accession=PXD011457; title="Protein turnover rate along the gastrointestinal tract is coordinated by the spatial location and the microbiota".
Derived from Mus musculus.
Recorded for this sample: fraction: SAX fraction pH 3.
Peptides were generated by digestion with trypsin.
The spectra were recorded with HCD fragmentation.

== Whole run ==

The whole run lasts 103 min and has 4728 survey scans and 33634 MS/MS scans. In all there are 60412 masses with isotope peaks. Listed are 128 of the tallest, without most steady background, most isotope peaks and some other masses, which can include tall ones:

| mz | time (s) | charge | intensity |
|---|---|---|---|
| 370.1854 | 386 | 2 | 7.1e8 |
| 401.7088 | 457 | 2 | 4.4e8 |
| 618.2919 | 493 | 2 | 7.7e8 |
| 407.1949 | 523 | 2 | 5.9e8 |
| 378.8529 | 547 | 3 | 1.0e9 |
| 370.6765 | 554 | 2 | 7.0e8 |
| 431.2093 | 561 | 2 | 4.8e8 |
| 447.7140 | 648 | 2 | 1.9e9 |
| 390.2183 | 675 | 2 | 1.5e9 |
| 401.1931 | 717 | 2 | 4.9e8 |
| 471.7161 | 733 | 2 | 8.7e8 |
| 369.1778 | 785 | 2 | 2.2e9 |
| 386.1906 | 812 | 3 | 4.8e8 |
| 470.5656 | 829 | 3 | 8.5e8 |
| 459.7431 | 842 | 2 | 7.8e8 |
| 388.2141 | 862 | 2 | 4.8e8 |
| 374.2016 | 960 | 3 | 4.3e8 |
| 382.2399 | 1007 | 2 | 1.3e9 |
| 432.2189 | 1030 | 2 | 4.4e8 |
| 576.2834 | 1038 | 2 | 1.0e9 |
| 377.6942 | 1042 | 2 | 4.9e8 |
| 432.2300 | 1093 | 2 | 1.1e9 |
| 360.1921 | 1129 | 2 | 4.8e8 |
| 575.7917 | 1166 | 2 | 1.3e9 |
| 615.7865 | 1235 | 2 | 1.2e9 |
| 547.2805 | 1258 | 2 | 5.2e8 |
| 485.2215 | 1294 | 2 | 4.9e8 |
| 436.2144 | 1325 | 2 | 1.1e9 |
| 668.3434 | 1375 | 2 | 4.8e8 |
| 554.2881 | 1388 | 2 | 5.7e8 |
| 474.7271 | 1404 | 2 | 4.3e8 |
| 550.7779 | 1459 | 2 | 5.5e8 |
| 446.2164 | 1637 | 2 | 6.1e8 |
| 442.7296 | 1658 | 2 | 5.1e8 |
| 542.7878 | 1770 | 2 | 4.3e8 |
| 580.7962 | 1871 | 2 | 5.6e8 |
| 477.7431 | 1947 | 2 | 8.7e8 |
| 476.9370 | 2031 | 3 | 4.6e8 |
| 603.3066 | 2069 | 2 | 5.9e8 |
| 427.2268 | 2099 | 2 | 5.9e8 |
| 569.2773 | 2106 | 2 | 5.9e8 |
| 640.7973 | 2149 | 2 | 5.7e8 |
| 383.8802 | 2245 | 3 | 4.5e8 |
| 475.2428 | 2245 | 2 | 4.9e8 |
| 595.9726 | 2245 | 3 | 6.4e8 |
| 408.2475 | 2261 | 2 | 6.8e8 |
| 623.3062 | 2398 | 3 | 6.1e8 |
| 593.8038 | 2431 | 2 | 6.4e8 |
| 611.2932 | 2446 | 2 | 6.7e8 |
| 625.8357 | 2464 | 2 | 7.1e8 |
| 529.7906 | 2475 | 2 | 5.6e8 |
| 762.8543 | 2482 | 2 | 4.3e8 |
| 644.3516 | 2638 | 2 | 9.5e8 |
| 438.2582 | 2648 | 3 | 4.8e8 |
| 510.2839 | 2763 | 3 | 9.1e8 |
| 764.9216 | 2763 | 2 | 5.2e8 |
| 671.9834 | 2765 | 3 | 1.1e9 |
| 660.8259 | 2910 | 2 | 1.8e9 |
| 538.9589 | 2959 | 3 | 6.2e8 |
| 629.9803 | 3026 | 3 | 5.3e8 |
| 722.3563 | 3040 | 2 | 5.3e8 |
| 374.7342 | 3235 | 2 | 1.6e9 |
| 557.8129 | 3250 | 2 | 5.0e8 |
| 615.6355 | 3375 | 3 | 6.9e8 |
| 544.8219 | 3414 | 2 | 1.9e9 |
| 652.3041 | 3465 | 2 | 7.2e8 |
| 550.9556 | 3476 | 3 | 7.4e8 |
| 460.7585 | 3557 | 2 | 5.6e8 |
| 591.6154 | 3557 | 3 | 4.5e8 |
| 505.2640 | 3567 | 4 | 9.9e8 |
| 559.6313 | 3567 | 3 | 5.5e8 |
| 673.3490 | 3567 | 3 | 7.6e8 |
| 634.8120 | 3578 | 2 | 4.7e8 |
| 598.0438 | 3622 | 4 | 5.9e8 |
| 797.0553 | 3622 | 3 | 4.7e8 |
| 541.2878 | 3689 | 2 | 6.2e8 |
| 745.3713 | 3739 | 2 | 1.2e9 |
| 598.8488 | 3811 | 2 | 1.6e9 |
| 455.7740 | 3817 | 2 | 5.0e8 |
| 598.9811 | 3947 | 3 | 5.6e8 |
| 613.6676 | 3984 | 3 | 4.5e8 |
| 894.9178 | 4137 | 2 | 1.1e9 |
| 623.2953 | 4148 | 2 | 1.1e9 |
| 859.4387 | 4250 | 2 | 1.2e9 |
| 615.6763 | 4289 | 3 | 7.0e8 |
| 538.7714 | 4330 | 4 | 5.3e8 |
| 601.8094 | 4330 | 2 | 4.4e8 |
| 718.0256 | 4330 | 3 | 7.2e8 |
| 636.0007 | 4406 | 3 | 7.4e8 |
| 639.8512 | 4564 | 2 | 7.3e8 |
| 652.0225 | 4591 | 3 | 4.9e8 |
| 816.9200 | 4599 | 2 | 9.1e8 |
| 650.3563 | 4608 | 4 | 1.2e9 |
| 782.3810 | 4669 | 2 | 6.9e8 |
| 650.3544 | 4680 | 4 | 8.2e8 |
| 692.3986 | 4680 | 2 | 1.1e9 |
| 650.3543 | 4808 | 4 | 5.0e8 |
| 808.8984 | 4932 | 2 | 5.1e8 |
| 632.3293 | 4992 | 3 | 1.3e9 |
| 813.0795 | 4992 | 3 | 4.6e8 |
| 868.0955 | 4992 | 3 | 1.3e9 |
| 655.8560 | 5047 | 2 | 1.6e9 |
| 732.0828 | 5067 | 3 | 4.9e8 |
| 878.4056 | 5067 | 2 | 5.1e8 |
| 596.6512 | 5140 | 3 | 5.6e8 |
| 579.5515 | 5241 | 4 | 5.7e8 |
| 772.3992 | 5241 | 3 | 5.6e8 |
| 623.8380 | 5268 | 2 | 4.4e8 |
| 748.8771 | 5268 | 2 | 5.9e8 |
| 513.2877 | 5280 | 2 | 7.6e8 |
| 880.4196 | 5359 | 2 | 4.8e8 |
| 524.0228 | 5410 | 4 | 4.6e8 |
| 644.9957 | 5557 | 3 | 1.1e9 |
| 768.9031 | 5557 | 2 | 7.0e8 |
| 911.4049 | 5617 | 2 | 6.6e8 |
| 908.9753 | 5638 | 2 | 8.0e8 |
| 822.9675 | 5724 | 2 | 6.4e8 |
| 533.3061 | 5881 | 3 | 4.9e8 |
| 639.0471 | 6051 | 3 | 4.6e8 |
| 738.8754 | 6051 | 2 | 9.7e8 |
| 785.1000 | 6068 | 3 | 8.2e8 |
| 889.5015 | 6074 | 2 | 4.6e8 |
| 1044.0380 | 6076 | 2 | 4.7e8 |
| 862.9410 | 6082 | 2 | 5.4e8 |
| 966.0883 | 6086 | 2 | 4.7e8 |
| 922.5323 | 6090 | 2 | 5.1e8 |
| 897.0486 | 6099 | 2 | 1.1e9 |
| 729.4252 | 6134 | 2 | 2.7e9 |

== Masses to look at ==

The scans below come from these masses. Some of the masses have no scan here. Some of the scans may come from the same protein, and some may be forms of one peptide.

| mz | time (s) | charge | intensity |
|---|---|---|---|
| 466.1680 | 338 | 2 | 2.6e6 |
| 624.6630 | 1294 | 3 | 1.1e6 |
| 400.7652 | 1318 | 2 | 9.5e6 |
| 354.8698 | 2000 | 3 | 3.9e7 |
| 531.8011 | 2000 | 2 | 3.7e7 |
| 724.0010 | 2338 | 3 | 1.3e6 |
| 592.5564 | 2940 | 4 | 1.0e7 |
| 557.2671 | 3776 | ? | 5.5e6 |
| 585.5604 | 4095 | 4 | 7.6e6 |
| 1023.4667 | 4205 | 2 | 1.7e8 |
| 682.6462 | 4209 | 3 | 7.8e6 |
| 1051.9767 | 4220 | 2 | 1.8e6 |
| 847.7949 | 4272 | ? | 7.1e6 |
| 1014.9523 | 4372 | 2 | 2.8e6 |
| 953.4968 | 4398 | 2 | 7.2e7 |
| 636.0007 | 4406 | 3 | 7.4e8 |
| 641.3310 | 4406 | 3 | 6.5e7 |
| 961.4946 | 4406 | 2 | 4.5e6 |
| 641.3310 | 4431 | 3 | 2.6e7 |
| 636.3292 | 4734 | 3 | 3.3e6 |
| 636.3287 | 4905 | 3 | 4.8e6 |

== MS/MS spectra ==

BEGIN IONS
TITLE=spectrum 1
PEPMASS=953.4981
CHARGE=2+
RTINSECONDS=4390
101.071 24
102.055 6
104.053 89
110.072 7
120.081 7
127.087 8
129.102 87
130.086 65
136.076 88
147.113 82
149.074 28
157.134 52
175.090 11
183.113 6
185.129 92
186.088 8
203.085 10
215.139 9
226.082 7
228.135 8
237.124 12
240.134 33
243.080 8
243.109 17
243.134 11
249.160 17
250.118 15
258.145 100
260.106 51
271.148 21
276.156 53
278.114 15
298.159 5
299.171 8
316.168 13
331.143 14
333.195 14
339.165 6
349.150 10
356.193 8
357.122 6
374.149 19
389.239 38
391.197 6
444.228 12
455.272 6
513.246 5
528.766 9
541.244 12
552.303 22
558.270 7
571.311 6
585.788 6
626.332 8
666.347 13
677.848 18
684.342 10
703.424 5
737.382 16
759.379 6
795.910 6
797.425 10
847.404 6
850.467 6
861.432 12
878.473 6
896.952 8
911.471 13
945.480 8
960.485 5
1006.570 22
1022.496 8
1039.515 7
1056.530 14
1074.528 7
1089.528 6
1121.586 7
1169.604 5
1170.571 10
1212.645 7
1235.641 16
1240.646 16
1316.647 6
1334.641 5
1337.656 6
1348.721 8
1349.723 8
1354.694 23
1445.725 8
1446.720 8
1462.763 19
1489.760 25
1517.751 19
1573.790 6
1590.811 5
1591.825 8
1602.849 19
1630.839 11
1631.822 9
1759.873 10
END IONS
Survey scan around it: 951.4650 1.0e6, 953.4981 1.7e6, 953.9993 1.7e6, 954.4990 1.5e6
Matched peaks:
147.11 y1
276.16 y2
389.24 y3
552.30 y4
666.35 y5
737.38 y6
850.47 y7
1006.57 y8
1121.59 y9
1235.64 y10
1348.72 y11
1462.76 y12
1590.81 y13
795.91 y13^2+
861.43 y14^2+
896.95 y15^2+
185.13 b2
316.17 b3
444.23 b4
558.27 b5
1056.53 b9
528.77 b9^2+
1169.60 b10
1240.65 b11
1354.69 b12
677.85 b12^2+
1517.75 b13
759.38 b13^2+
1630.84 b14
1759.87 b15
129.10 y1-18
130.09 y1-17
258.15 y2-18
1445.73 y12-17
1573.79 y13-17
298.16 b3-18
541.24 b5-17
1337.66 b12-17
157.13 a2
1212.65 a11
1489.76 a13
1602.85 a14
175.09 int. AM-28
186.09 int. AN
203.09 int. AM
215.14 int. LE-28
228.14 int. NL
243.11 int. QN
243.13 int. LE
250.12 int. NY-28
260.11 int. MQ
278.11 int. NY
299.17 int. LAN
331.14 int. AMQ
349.15 int. ANY
356.19 int. QNL
374.15 int. MQN
391.20 int. NYL
455.27 int. RLAN
101.07 imm Q
102.06 imm E
104.05 imm M
136.08 imm Y
1349.72 y11 13C
1446.72 y12-17 13C
1591.83 y13 13C
Interpretation: LAMQNLNDRLANYLEK
Certainty: firm
Source protein: Keratin, type I cytoskeletal 20 (Krt20, Q9D312) (or a close relative)

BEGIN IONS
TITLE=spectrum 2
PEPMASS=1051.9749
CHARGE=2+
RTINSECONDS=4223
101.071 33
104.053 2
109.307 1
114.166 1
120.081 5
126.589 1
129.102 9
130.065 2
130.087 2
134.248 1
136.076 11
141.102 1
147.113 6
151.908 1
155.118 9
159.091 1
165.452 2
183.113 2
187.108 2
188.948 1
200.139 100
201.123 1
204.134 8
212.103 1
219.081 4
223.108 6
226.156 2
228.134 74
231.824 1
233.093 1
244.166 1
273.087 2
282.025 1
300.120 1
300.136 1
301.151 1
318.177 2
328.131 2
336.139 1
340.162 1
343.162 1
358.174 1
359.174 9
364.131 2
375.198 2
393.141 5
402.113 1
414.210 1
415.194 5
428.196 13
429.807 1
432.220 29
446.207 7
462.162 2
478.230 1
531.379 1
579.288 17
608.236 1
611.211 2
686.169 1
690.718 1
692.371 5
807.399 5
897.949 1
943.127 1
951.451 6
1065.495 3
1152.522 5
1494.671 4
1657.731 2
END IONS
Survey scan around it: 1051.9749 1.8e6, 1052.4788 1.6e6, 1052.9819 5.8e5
Matched peaks:
147.11 y1
204.13 y2
318.18 y3
375.20 y4
432.22 y5
579.29 y6
692.37 y7
807.40 y8
951.45 y10
1065.50 y11
1152.52 y12
1494.67 y16
1657.73 y17
228.13 b2
359.17 b3
446.21 b4
129.10 y1-18
130.09 y1-17
187.11 y2-17
301.15 y3-17
358.17 y4-17
415.19 y5-17
428.20 b4-18
101.07 a1
200.14 a2
183.11 int. LS-18
201.12 int. LS
219.08 int. MS
343.16 int. GGDL
393.14 int. YGGD
104.05 imm M
120.08 imm F
136.08 imm Y
Interpretation: [+57.0215]-AVMSYGGDLSNGSDLFGGNGK
Certainty: fair
Source protein: Keratin, type I cytoskeletal 20 (Krt20, Q9D312) (or a close relative), if the peptide is right

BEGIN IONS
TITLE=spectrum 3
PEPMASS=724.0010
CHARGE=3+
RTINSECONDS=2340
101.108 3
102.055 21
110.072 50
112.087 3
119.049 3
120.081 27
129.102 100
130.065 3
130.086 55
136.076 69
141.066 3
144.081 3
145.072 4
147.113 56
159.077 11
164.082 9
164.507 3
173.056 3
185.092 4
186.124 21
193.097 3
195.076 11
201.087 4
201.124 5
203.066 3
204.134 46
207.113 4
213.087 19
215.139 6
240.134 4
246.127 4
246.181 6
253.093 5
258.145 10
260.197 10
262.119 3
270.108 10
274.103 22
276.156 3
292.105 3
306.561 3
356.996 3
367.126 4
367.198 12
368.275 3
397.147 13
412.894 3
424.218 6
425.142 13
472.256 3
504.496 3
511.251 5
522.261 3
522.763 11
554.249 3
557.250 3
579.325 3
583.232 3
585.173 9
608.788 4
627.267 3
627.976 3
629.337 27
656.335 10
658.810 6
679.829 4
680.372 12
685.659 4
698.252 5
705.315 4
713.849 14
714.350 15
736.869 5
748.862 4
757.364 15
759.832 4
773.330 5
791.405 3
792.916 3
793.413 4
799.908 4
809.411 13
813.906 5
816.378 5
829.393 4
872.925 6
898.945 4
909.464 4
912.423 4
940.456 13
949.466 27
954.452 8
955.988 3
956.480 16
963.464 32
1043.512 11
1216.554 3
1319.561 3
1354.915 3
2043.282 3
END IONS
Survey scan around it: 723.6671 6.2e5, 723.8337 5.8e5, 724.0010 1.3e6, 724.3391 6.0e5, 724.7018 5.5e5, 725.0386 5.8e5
Matched peaks:
147.11 y1
204.13 y2
367.20 y3
424.22 y4
511.25 y5
679.83 y11^2+
792.92 y13^2+
872.93 y14^2+
627.98 y15^3+
173.06 b2
425.14 b4
585.17 b5
698.25 b6
773.33 b12^2+
129.10 y1-18
130.09 y1-17
186.12 y2-18
397.15 a4
240.13 int. ISG-18
258.15 int. ISG
101.11 imm K
110.07 imm H
112.09 imm R-17
136.08 imm Y
793.41 y13^2+ 13C
Interpretation: N[+0.9840]GDHC[+57.0215]LLYHRDYISGYGK with an M+1 precursor
Certainty: good
Source protein: Ectonucleotide pyrophosphatase/phosphodiesterase family member 3 (Enpp3, Q6DYE8)

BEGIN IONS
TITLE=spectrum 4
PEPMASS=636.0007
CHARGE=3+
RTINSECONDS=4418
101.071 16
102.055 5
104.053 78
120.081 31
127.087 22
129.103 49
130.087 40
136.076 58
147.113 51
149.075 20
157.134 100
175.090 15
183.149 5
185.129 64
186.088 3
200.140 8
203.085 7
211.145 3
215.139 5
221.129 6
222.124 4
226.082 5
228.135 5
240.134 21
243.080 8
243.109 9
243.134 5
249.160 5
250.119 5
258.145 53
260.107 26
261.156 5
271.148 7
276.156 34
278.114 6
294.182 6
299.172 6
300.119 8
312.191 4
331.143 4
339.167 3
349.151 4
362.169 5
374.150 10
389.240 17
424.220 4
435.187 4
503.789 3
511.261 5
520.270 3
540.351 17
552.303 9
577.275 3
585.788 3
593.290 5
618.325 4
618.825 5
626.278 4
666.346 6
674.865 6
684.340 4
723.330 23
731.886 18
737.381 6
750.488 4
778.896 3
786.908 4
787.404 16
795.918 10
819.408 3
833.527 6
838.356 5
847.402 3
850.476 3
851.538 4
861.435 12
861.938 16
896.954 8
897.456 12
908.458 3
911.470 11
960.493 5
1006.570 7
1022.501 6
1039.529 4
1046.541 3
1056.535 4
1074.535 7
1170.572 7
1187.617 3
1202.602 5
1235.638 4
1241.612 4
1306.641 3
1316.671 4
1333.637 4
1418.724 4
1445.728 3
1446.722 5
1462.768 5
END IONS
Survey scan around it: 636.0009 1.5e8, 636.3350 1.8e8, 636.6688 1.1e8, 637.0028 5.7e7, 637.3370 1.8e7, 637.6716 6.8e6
Same neutral mass as scan 1, in a different charge state and at about the same time. Recurring here: scan 1's y6, y7, y8, y10, y12, y13^2+, y14^2+ and y15^2+.
Matched peaks:
147.11 y1
276.16 y2
389.24 y3
552.30 y4
666.35 y5
737.38 y6
850.48 y7
1006.57 y8
503.79 y8^2+
1235.64 y10
618.33 y10^2+
674.87 y11^2+
1462.77 y12
731.89 y12^2+
795.92 y13^2+
861.44 y14^2+
896.95 y15^2+
185.13 b2
1056.54 b9
129.10 y1-18
130.09 y1-17
258.15 y2-18
1445.73 y12-17
786.91 y13-18^2+
787.40 y13-17^2+
157.13 a2
175.09 int. AM-28
186.09 int. AN
200.14 int. NL-28
203.09 int. AM
215.14 int. LE-28
228.14 int. NL
243.11 int. QN
243.13 int. LE
250.12 int. NY-28
260.11 int. MQ
278.11 int. NY
299.17 int. LAN
331.14 int. AMQ
349.15 int. ANY
374.15 int. MQN
101.07 imm Q
102.06 imm E
104.05 imm M
136.08 imm Y
618.83 y10^2+ 13C
861.94 y14^2+ 13C
897.46 y15^2+ 13C
1446.72 y12-17 13C
Interpretation: LAMQNLNDRLANYLEK
Certainty: firm
Source protein: Keratin, type I cytoskeletal 20 (Krt20, Q9D312) (or a close relative)
Likely co-fragmented peptide: KQGLLPLTFADPSDYNK, 3+, precursor 636.34. Ions: y2 261.16, y3 424.22, b5 540.35, y5 626.28, y6 723.33, b7 750.49, y7 838.36, b8 851.54

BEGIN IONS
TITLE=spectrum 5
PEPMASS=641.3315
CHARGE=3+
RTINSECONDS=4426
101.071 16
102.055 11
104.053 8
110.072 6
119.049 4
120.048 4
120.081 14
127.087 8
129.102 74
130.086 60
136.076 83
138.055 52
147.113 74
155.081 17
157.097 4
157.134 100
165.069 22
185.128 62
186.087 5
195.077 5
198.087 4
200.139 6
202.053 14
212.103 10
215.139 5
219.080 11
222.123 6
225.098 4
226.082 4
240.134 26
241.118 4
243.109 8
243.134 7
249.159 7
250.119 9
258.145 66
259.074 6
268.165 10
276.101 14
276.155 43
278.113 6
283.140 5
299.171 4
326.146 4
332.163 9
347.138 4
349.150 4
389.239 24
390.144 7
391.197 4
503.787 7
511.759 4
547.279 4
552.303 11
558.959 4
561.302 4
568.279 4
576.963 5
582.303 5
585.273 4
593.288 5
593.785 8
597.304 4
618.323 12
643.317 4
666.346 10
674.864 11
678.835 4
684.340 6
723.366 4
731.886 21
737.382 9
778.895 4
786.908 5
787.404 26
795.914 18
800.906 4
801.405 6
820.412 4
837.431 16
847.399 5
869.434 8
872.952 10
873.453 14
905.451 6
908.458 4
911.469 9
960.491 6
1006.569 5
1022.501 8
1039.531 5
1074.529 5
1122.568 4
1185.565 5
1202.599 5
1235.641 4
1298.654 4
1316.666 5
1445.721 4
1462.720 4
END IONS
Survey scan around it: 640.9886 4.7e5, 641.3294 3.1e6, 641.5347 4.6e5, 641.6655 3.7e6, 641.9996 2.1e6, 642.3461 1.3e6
Relative to scan 1, the neutral mass is about 15.99 Da heavier. The peaks in common include scan 1's y2, y3, y4, y5, y6, y8, y10 and y13^2+. Shifted by that mass, divided by the ion's charge: scan 1's b3 to 332.16, y14^2+ to 869.43.
Matched peaks:
147.11 y1
276.16 y2
389.24 y3
552.30 y4
666.35 y5
737.38 y6
1006.57 y8
503.79 y8^2+
561.30 y9^2+
1235.64 y10
618.32 y10^2+
674.86 y11^2+
731.89 y12^2+
795.91 y13^2+
869.43 y14^2+
185.13 b2
332.16 b3
129.10 y1-18
130.09 y1-17
258.15 y2-18
723.37 y12-17^2+
786.91 y13-18^2+
787.40 y13-17^2+
837.43 y14-64^2+
268.17 b3-64
157.13 a2
186.09 int. AN
215.14 int. LE-28
219.08 int. AM[+15.9949]
243.11 int. QN
243.13 int. LE
250.12 int. NY-28
276.10 int. M[+15.9949]Q
278.11 int. NY
299.17 int. LAN
347.14 int. AM[+15.9949]Q
349.15 int. ANY
390.14 int. M[+15.9949]QN
391.20 int. NYL
101.07 imm Q
102.06 imm E
104.05 imm M
136.08 imm Y
Interpretation: LAM[+15.9949]QNLNDRLANYLEK
Certainty: firm
Source protein: Keratin, type I cytoskeletal 20 (Krt20, Q9D312) (or a close relative)

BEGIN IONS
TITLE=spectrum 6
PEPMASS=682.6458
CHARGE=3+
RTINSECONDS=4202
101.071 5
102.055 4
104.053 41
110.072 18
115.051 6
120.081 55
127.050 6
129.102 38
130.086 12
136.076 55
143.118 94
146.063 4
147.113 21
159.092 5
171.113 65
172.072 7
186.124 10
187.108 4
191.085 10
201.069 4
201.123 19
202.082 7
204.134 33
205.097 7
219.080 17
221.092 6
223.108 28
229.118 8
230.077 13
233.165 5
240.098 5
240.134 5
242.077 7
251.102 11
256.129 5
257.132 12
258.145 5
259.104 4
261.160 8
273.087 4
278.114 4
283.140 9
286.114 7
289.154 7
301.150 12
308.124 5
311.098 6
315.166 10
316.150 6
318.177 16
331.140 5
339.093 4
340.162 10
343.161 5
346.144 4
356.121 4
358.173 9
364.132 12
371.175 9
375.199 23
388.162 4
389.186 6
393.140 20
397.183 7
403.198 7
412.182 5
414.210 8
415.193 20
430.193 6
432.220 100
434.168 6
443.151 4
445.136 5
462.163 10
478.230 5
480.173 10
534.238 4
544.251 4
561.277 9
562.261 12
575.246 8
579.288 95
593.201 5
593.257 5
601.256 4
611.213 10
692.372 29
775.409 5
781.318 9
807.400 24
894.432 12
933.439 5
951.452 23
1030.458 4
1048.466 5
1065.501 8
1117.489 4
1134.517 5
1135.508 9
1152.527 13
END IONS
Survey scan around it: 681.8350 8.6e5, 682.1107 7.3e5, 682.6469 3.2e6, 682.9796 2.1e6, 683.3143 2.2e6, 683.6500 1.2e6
Matched peaks:
147.11 y1
204.13 y2
318.18 y3
375.20 y4
432.22 y5
579.29 y6
692.37 y7
807.40 y8
894.43 y9
951.45 y10
1065.50 y11
1152.53 y12
171.11 b2
389.19 b4
781.32 b8
129.10 y1-18
130.09 y1-17
186.12 y2-18
187.11 y2-17
301.15 y3-17
358.17 y4-17
415.19 y5-17
562.26 y6-17
933.44 y10-18
1048.47 y11-17
1134.52 y12-18
1135.51 y12-17
371.18 b4-18
534.24 b5-18
143.12 a2
115.05 int. GG
172.07 int. NG
191.09 int. MS-28
201.07 int. MS-18
201.12 int. LS
202.08 int. SN
205.10 int. FG
219.08 int. MS
221.09 int. YG
223.11 int. SY-28
229.12 int. DL
230.08 int. GGD
233.17 int. LF-28
251.10 int. SY
259.10 int. SNG
261.16 int. LF
278.11 int. YGG
286.11 int. GGNG
308.12 int. SYG
315.17 int. LSN
316.15 int. DLS
343.16 int. GGDL
393.14 int. YGGD
430.19 int. DLSN
104.05 imm M
120.08 imm F
136.08 imm Y
Interpretation: AVMSYGGDLSNGSDLFGGNGK
Certainty: firm
Source protein: Keratin, type I cytoskeletal 20 (Krt20, Q9D312) (or a close relative)

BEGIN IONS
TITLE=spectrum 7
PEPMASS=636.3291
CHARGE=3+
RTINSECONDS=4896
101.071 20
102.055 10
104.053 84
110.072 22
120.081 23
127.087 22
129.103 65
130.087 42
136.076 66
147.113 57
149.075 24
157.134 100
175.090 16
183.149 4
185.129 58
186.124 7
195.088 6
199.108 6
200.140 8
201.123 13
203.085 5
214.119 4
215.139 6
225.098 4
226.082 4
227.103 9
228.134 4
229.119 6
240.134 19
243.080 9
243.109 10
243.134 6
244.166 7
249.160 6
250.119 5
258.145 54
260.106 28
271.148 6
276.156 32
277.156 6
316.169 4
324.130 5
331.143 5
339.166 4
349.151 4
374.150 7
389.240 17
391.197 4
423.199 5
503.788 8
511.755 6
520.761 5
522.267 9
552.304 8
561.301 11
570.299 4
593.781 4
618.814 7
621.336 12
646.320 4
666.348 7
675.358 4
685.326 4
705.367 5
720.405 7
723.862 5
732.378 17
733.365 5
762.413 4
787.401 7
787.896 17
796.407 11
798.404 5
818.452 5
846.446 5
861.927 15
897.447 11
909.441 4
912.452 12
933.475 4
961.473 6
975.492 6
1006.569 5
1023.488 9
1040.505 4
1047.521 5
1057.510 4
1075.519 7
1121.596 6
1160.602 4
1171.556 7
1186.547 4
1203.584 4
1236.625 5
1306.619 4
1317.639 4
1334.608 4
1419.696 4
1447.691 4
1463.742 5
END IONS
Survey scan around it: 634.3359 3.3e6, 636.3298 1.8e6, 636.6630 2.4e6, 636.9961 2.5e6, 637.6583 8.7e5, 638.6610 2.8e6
Against scan 1, the neutral mass is about 0.98 Da heavier. The peaks in common include that scan's b3, y1, y2, y3, y4, y5, y8 and y9. Moved by the same mass, divided by the ion's charge: that scan's b9 to 1057.51, y10 to 1236.63, y12 to 1463.74, y13^2+ to 796.41, y14^2+ to 861.93.
Matched peaks:
147.11 y1
276.16 y2
389.24 y3
552.30 y4
666.35 y5
1006.57 y8
503.79 y8^2+
1121.60 y9
561.30 y9^2+
1236.63 y10
618.81 y10^2+
675.36 y11^2+
1463.74 y12
732.38 y12^2+
796.41 y13^2+
861.93 y14^2+
897.45 y15^2+
185.13 b2
316.17 b3
1057.51 b9
129.10 y1-18
130.09 y1-17
258.15 y2-18
723.86 y12-17^2+
787.40 y13-18^2+
787.90 y13-17^2+
157.13 a2
175.09 int. AM-28
200.14 int. NL-28
201.12 int. LN[+0.9840]-28
203.09 int. AM
215.14 int. LE-28
228.13 int. NL
229.12 int. LN[+0.9840]
243.11 int. QN
243.13 int. LE
249.16 int. YL-28
260.11 int. MQ
277.16 int. YL
331.14 int. AMQ
349.15 int. ANY
374.15 int. MQN
391.20 int. NYL
101.07 imm Q
102.06 imm E
104.05 imm M
136.08 imm Y
Interpretation: LAMQNLN[+0.9840]DRLANYLEK
Certainty: firm
Source protein: Keratin, type I cytoskeletal 20 (Krt20, Q9D312) (or a close relative)

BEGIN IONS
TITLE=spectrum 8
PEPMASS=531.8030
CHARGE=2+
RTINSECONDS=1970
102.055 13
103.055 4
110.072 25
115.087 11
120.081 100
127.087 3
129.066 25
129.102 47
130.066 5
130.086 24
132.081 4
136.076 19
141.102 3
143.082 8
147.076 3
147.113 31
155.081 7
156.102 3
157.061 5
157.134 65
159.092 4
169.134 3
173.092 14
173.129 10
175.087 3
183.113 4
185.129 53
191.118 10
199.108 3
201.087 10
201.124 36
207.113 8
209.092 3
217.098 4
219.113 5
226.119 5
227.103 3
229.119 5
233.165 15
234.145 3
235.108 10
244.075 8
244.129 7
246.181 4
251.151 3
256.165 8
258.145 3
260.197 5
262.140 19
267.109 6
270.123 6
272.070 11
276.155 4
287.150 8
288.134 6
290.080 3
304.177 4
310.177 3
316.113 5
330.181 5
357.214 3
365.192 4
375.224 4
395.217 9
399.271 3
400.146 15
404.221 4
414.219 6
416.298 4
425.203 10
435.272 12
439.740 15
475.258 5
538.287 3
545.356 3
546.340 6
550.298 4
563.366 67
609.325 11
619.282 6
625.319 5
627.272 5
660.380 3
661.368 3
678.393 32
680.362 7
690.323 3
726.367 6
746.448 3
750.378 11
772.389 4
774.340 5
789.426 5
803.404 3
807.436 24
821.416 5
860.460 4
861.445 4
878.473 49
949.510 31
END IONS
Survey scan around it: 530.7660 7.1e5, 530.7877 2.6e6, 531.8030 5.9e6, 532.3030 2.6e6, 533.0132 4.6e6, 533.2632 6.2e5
Matched peaks:
147.11 y1
260.20 y2
416.30 y3
563.37 y4
678.39 y5
807.44 y6
404.22 y6^2+
878.47 y7
439.74 y7^2+
949.51 y8
475.26 y8^2+
185.13 b2
256.17 b3
803.40 b7
129.10 y1-18
130.09 y1-17
399.27 y3-17
545.36 y4-18
546.34 y4-17
660.38 y5-18
661.37 y5-17
789.43 y6-18
395.22 y6-18^2+
860.46 y7-18
861.45 y7-17
157.13 a2
115.09 int. AA-28
143.08 int. AA
173.09 int. AE-28
201.09 int. AE
304.18 int. FR
316.11 int. AED
102.06 imm E
120.08 imm F
Interpretation: LAAEDFRLK
Certainty: firm
Source protein: Keratin, type I cytoskeletal 20 (Krt20, Q9D312) (or a close relative)
Likely co-fragmented peptide: EC[+57.0215]FSLYDK, 2+, precursor 531.23. Ions: y2 262.14, b2 290.08, y3 425.20, y4 538.29, y5 625.32, y6 772.39

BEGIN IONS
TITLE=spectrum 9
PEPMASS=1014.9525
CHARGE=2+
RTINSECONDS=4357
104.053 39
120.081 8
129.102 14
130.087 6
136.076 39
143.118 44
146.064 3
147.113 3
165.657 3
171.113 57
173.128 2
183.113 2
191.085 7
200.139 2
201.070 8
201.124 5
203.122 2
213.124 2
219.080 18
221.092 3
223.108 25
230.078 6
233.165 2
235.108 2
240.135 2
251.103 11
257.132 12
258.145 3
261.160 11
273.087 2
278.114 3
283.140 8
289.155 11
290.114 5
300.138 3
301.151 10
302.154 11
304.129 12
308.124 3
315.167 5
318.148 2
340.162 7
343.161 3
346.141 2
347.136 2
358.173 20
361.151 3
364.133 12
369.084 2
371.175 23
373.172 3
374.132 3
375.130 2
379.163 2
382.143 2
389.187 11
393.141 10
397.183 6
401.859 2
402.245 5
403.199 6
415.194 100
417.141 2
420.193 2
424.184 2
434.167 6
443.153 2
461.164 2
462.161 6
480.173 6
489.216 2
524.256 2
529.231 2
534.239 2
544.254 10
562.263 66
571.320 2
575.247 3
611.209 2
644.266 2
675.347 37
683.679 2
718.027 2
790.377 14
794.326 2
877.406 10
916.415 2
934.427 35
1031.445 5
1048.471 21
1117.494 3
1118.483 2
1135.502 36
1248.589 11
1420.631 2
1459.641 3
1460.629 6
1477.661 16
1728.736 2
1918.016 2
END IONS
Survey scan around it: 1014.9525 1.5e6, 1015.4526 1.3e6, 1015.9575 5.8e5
Compared with scan 6, the neutral mass is about 17.03 Da lighter. Shared peaks include that scan's b2, b4 and y1. Moved by the same mass: that scan's y3 to 301.15, y4 to 358.17, y5 to 415.19, y6 to 562.26, y7 to 675.35.
Matched peaks:
147.11 y1
301.15 y3
358.17 y4
415.19 y5
562.26 y6
675.35 y7
790.38 y8
877.41 y9
934.43 y10
1048.47 y11
1135.50 y12
1248.59 y13
1420.63 y15
1477.66 y16
171.11 b2
302.15 b3
389.19 b4
129.10 y1-18
130.09 y1-17
283.14 y3-18
340.16 y4-18
916.42 y10-18
1031.45 y11-17
1117.49 y12-18
1118.48 y12-17
1459.64 y16-18
1460.63 y16-17
371.18 b4-18
534.24 b5-18
143.12 a2
173.13 int. LS-28
183.11 int. LS-18
191.09 int. MS-28
201.07 int. MS-18
201.12 int. LS
219.08 int. MS
221.09 int. YG
223.11 int. SY-28
230.08 int. GGD
233.17 int. LF-28
251.10 int. SY
261.16 int. LF
278.11 int. YGG
290.11 int. SYG-18
300.14 int. VMS-18
308.12 int. SYG
315.17 int. LSN
318.15 int. VMS
343.16 int. GGDL
364.13 int. MSY-18
373.17 int. GDLS
374.13 int. NGSD
382.14 int. MSY
393.14 int. YGGD
104.05 imm M
120.08 imm F
136.08 imm Y
Interpretation: AVMSYGGDLSNGSDLFGGN[-17.0265]GK
Certainty: fair
Source protein: Keratin, type I cytoskeletal 20 (Krt20, Q9D312) (or a close relative), if the peptide is right

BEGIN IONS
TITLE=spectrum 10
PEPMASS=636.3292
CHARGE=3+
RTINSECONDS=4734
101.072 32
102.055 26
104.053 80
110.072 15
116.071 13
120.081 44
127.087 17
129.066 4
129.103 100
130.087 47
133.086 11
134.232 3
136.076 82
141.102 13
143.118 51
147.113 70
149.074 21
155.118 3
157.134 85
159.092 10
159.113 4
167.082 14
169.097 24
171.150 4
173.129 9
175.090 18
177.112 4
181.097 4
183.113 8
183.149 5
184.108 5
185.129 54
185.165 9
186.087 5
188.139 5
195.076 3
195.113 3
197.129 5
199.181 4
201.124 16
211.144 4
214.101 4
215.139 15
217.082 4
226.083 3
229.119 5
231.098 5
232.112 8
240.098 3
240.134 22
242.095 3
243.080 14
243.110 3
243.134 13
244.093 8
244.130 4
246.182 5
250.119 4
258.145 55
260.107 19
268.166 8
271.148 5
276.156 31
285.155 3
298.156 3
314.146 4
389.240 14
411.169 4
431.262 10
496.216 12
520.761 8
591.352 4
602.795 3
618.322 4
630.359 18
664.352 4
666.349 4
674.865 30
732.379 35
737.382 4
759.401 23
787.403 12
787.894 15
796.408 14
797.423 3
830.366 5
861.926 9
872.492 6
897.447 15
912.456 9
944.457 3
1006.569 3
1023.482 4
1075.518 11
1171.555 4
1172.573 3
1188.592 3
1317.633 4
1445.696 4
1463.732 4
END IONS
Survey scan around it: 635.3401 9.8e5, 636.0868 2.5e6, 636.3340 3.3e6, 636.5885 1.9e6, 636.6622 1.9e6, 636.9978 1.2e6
The same precursor as scan 7, but 3 min earlier. A modification may sit on another residue here, which would move the fragments between the two sites. The peaks in common include scan 7's y2, y3, y5, y8, y12^2+, y13^2+, y14^2+ and y15^2+.
Matched peaks:
147.11 y1
276.16 y2
389.24 y3
666.35 y5
737.38 y6
1006.57 y8
618.32 y10^2+
674.87 y11^2+
732.38 y12^2+
796.41 y13^2+
861.93 y14^2+
897.45 y15^2+
185.13 b2
129.10 y1-18
130.09 y1-17
258.15 y2-18
787.40 y13-18^2+
787.89 y13-17^2+
298.16 b3-18
157.13 a2
186.09 int. AN
201.12 int. N[+0.9840]L-28
215.14 int. LE-28
229.12 int. N[+0.9840]L
232.11 int. MQ-28
243.13 int. LE
244.09 int. QN[+0.9840]
260.11 int. MQ
101.07 imm Q
102.06 imm E
104.05 imm M
136.08 imm Y
Interpretation: LAMQN[+0.9840]LNDRLANYLEK
Certainty: firm
Source protein: Keratin, type I cytoskeletal 20 (Krt20, Q9D312) (or a close relative)

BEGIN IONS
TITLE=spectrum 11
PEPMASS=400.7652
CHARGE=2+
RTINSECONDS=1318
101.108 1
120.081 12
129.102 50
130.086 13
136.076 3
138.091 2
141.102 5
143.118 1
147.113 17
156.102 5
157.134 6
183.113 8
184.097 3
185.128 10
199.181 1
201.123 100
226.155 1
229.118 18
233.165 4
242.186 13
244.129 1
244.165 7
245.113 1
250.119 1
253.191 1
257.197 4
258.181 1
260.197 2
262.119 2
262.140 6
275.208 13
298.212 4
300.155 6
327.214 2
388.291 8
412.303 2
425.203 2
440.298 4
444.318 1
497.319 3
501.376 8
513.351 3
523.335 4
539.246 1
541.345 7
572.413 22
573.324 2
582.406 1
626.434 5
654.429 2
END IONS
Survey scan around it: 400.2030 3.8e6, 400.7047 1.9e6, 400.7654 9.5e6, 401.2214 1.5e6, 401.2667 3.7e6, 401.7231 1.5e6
Matched peaks:
147.11 y1
275.21 y2
388.29 y3
501.38 y4
572.41 y5
229.12 b2
300.16 b3
129.10 y1-18
130.09 y1-17
257.20 y2-18
258.18 y2-17
201.12 a2
157.13 int. LA-28
185.13 int. LA
242.19 int. LK
298.21 int. LAL
101.11 imm K
Interpretation: DLALLKK
Certainty: firm
Source protein: Keratin, type I cytoskeletal 20 (Krt20, Q9D312) (or a close relative)
Likely co-fragmented peptide: RGILTLK, 2+, precursor 400.77. Ions: y2 260.20, b3 327.21, b4 440.30, b5 541.35, b6 654.43

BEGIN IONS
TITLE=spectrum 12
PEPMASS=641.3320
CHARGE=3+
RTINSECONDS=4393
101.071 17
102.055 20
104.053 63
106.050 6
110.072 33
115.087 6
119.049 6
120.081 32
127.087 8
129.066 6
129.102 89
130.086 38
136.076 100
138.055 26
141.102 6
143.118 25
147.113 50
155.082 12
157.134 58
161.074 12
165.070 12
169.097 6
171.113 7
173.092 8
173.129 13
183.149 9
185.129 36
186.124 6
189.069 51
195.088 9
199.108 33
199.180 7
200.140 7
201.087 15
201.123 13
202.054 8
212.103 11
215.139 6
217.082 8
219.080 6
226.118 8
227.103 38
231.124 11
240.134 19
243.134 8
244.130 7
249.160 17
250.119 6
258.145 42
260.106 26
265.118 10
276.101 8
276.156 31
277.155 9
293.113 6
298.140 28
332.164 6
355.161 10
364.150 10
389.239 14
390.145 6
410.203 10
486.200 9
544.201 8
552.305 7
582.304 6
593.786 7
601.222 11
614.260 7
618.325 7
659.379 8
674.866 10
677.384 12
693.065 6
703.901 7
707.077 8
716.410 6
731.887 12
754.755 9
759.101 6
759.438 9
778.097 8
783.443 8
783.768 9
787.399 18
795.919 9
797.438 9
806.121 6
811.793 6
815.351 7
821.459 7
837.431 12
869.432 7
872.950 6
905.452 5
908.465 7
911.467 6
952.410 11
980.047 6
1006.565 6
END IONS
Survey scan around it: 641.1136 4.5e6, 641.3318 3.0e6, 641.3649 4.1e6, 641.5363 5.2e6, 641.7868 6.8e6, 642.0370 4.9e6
Same precursor as scan 5. Shared peaks include scan 5's y3, y4, y8, y10^2+, y11^2+, y12^2+, y13^2+ and y14^2+.
Matched peaks:
147.11 y1
276.16 y2
389.24 y3
552.31 y4
1006.57 y8
618.33 y10^2+
674.87 y11^2+
731.89 y12^2+
795.92 y13^2+
869.43 y14^2+
185.13 b2
332.16 b3
129.10 y1-18
130.09 y1-17
258.15 y2-18
787.40 y13-17^2+
837.43 y14-64^2+
157.13 a2
390.15 int. M[+15.9949]QN
101.07 imm Q
102.06 imm E
104.05 imm M
136.08 imm Y
Interpretation: LAM[+15.9949]QNLNDRLANYLEK
Certainty: firm
Source protein: Keratin, type I cytoskeletal 20 (Krt20, Q9D312) (or a close relative)

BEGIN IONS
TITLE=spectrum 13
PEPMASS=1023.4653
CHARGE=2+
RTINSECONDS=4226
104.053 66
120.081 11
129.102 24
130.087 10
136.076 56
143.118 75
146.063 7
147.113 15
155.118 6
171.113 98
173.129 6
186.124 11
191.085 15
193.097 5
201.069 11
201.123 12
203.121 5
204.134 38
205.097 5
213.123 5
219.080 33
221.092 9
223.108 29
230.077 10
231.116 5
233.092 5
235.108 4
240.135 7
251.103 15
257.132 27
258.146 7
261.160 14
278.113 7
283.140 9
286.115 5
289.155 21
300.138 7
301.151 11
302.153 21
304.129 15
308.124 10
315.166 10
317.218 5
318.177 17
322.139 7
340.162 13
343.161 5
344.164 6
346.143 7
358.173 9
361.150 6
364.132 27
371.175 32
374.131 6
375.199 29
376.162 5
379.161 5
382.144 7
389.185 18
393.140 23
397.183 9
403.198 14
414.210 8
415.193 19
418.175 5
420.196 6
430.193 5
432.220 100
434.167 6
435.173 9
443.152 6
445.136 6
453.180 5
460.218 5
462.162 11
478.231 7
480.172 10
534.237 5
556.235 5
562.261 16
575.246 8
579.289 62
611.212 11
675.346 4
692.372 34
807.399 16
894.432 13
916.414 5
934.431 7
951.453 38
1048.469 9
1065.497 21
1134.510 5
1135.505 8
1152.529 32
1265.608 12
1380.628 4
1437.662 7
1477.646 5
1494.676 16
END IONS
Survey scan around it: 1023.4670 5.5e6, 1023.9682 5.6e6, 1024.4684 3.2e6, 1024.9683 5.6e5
The same neutral mass as scan 6, in a different charge state and at about the same time. The peaks in common include scan 6's y5, y6, y7, y8, y9, y10, y11 and y12.
Matched peaks:
147.11 y1
204.13 y2
318.18 y3
375.20 y4
432.22 y5
579.29 y6
692.37 y7
807.40 y8
894.43 y9
951.45 y10
1065.50 y11
1152.53 y12
1265.61 y13
1380.63 y14
1437.66 y15
1494.68 y16
171.11 b2
302.15 b3
389.19 b4
129.10 y1-18
130.09 y1-17
186.12 y2-18
301.15 y3-17
358.17 y4-17
415.19 y5-17
562.26 y6-17
675.35 y7-17
934.43 y10-17
1048.47 y11-17
1135.51 y12-17
1477.65 y16-17
371.18 b4-18
534.24 b5-18
143.12 a2
173.13 int. LS-28
191.09 int. MS-28
193.10 int. YG-28
201.07 int. MS-18
201.12 int. LS
203.12 int. VM-28
205.10 int. FG
219.08 int. MS
221.09 int. YG
223.11 int. SY-28
230.08 int. GGD
231.12 int. VM
233.09 int. SY-18
251.10 int. SY
261.16 int. LF
278.11 int. YGG
286.12 int. GGNG
308.12 int. SYG
315.17 int. LSN
343.16 int. GGDL
364.13 int. MSY-18
374.13 int. NGSD
376.16 int. FGGN
382.14 int. MSY
393.14 int. YGGD
430.19 int. DLSN
104.05 imm M
120.08 imm F
136.08 imm Y
Interpretation: AVMSYGGDLSNGSDLFGGNGK
Certainty: firm
Source protein: Keratin, type I cytoskeletal 20 (Krt20, Q9D312) (or a close relative)

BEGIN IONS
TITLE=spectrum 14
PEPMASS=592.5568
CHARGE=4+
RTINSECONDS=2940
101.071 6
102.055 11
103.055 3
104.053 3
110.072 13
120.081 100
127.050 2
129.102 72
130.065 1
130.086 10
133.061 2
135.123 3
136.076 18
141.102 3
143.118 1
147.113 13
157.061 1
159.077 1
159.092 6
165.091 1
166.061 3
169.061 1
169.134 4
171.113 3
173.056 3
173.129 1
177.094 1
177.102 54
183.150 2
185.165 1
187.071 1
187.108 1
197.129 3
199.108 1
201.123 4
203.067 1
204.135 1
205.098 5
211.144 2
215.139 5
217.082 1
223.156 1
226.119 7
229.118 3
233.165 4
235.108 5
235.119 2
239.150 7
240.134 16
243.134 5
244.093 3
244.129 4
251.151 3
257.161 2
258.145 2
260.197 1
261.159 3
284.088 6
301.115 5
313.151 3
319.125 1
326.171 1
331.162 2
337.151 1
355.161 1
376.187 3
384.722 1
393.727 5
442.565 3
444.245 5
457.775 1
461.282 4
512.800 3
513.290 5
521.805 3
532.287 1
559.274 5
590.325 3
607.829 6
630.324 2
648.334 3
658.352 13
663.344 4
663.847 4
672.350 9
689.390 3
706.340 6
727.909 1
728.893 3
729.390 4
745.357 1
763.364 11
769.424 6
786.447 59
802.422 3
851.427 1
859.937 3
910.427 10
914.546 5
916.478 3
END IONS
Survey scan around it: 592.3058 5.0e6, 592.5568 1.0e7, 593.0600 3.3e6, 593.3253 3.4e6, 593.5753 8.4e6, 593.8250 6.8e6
Matched peaks:
147.11 y1
461.28 y4
590.33 y5
689.39 y6
786.45 y7
393.73 y7^2+
914.55 y8
457.78 y8^2+
521.81 y9^2+
607.83 y11^2+
672.35 y12^2+
728.89 y13^2+
802.42 y14^2+
859.94 y15^2+
916.48 y16^2+
205.10 b2
648.33 b6
763.36 b7
910.43 b8
129.10 y1-18
130.09 y1-17
201.12 y2-17
769.42 y7-17
384.72 y7-18^2+
512.80 y9-18^2+
513.29 y9-17^2+
663.34 y12-18^2+
851.43 y15-17^2+
630.32 b6-18
745.36 b7-18
177.10 a2
159.08 int. SA
169.06 int. EG-18
169.13 int. PV-28
173.06 int. GD
187.07 int. EG
197.13 int. PV
203.07 int. SD
215.14 int. LE-28
229.12 int. LD
233.17 int. FL-28
235.11 int. FS
243.13 int. LE
244.09 int. DQ
244.13 int. DK
257.16 int. QK
261.16 int. FL
301.12 int. GDQ
313.15 int. SDK-18
326.17 int. PVE
331.16 int. SDK
376.19 int. LDF
444.25 int. SDKL
101.07 imm Q
102.06 imm E
120.08 imm F
663.85 y12-18^2+ 13C
729.39 y13^2+ 13C
Interpretation: GFSDKLDFLEGDQKPVERSAK with an M+1 precursor
Certainty: firm
Source protein: Probable rRNA-processing protein EBP2 (Ebna1bp2, Q9D903)

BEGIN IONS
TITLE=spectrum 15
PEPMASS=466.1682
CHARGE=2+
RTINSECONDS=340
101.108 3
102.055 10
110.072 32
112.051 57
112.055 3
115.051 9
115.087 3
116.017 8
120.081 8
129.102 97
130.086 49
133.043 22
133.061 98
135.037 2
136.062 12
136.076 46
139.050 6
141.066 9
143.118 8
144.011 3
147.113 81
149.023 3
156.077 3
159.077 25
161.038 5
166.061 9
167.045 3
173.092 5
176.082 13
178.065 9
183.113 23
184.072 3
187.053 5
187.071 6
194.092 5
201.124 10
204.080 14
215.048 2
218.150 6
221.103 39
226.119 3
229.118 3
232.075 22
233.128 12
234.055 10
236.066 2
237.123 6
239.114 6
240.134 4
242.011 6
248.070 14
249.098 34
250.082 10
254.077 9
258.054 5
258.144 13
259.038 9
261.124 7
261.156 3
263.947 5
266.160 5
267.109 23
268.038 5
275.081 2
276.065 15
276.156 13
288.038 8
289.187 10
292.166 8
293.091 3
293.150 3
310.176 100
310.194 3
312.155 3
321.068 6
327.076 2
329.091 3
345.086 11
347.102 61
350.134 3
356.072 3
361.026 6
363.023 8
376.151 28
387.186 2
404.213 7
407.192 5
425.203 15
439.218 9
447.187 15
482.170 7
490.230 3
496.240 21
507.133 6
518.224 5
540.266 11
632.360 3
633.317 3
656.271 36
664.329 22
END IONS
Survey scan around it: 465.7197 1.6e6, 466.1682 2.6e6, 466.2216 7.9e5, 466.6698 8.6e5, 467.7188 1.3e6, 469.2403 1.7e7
Matched peaks:
147.11 y1
310.18 y2
425.20 y3
496.24 y4
656.27 y5
276.07 b2
507.13 b4
129.10 y1-18
130.09 y1-17
292.17 y2-18
293.15 y2-17
407.19 y3-18
258.05 b2-18
248.07 a2
347.10 int. C[+57.0215]AD
350.13 int. ADY
101.11 imm K
133.04 imm C(cam)
136.08 imm Y
Interpretation: DC[+57.0215]C[+57.0215]ADYK
Certainty: firm
Source protein: Ectonucleotide pyrophosphatase/phosphodiesterase family member 3 (Enpp3, Q6DYE8)

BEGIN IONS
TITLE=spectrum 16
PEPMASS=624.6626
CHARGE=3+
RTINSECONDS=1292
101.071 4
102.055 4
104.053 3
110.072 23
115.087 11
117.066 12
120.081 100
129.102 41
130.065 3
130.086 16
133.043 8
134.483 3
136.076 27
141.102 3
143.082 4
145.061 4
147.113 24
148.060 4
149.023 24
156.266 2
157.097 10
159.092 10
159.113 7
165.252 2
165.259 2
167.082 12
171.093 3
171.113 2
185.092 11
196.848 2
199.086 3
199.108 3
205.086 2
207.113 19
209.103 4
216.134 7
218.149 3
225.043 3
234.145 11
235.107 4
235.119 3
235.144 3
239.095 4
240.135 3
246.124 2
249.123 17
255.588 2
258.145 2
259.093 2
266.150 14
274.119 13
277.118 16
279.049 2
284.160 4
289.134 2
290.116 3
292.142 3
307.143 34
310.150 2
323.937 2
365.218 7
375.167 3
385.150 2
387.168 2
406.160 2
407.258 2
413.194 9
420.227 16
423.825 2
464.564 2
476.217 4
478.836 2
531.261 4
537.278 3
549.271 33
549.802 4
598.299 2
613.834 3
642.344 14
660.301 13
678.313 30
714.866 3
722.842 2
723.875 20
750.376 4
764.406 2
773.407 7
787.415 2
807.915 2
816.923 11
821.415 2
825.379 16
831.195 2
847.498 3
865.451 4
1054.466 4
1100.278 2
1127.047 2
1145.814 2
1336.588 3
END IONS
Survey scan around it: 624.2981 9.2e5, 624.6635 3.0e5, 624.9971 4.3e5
Matched peaks:
147.11 y1
234.15 y2
847.50 y8
549.80 y11^2+
613.83 y13^2+
642.34 y14^2+
723.88 y15^2+
773.41 y16^2+
816.92 y17^2+
865.45 y18^2+
143.08 b2
240.14 b3
129.10 y1-18
130.09 y1-17
216.13 y2-18
714.87 y15-18^2+
764.41 y16-18^2+
807.92 y17-18^2+
115.09 a2
266.15 int. PSV-18
284.16 int. PSV
110.07 imm H
136.08 imm Y
Interpretation: AAPSVYGGAGGHGTRISVSK
Certainty: firm
Source protein: Keratin, type I cytoskeletal 20 (Krt20, Q9D312) (or a close relative)

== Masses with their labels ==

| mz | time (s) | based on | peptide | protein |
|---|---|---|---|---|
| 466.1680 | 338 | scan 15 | DC[+57.0215]C[+57.0215]ADYK | Enpp3 |
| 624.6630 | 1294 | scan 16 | AAPSVYGGAGGHGTRISVSK | Krt20 (or a close relative) |
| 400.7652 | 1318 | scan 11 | DLALLKK | Krt20 (or a close relative) |
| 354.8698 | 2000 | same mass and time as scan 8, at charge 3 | LAAEDFRLK | Krt20 (or a close relative) |
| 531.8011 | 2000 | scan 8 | LAAEDFRLK | Krt20 (or a close relative) |
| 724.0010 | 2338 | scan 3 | N[+0.9840]GDHC[+57.0215]LLYHRDYISGYGK with an M+1 precursor | Enpp3 |
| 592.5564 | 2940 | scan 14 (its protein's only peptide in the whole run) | GFSDKLDFLEGDQKPVERSAK with an M+1 precursor | Ebna1bp2 (rests on one peptide) |
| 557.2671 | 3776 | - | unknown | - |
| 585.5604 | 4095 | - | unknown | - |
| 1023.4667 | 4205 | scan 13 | AVMSYGGDLSNGSDLFGGNGK | Krt20 (or a close relative) |
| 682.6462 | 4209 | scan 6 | AVMSYGGDLSNGSDLFGGNGK | Krt20 (or a close relative) |
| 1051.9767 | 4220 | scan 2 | [+57.0215]-AVMSYGGDLSNGSDLFGGNGK (uncertain) | Krt20 (or a close relative), if the peptide is right |
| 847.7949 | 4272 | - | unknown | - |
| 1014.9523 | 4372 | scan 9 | AVMSYGGDLSNGSDLFGGN[-17.0265]GK (uncertain) | Krt20 (or a close relative), if the peptide is right |
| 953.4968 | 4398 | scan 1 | LAMQNLNDRLANYLEK | Krt20 (or a close relative) |
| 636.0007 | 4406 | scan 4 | LAMQNLNDRLANYLEK | Krt20 (or a close relative) |
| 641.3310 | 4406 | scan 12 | LAM[+15.9949]QNLNDRLANYLEK | Krt20 (or a close relative) |
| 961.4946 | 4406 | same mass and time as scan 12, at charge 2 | LAM[+15.9949]QNLNDRLANYLEK | Krt20 (or a close relative) |
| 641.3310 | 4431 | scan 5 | LAM[+15.9949]QNLNDRLANYLEK | Krt20 (or a close relative) |
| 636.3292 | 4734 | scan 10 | LAMQN[+0.9840]LNDRLANYLEK | Krt20 (or a close relative) |
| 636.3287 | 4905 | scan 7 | LAMQNLN[+0.9840]DRLANYLEK | Krt20 (or a close relative) |

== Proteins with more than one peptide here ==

- Scans 1, 4, 5, 6, 7, 8, 10, 11, 12, 13 and 16: 5 peptides of Keratin, type I cytoskeletal 20 (Krt20, Q9D312). These scans cover residues 38-94, 157-165 and 207-213 of its 431 residues. Scans 2 and 9 may belong here too.
- Scans 3 and 15: 2 peptides of Ectonucleotide pyrophosphatase/phosphodiesterase family member 3 (Enpp3, Q6DYE8). These scans cover residues 124-130 and 619-636 of its 874 residues.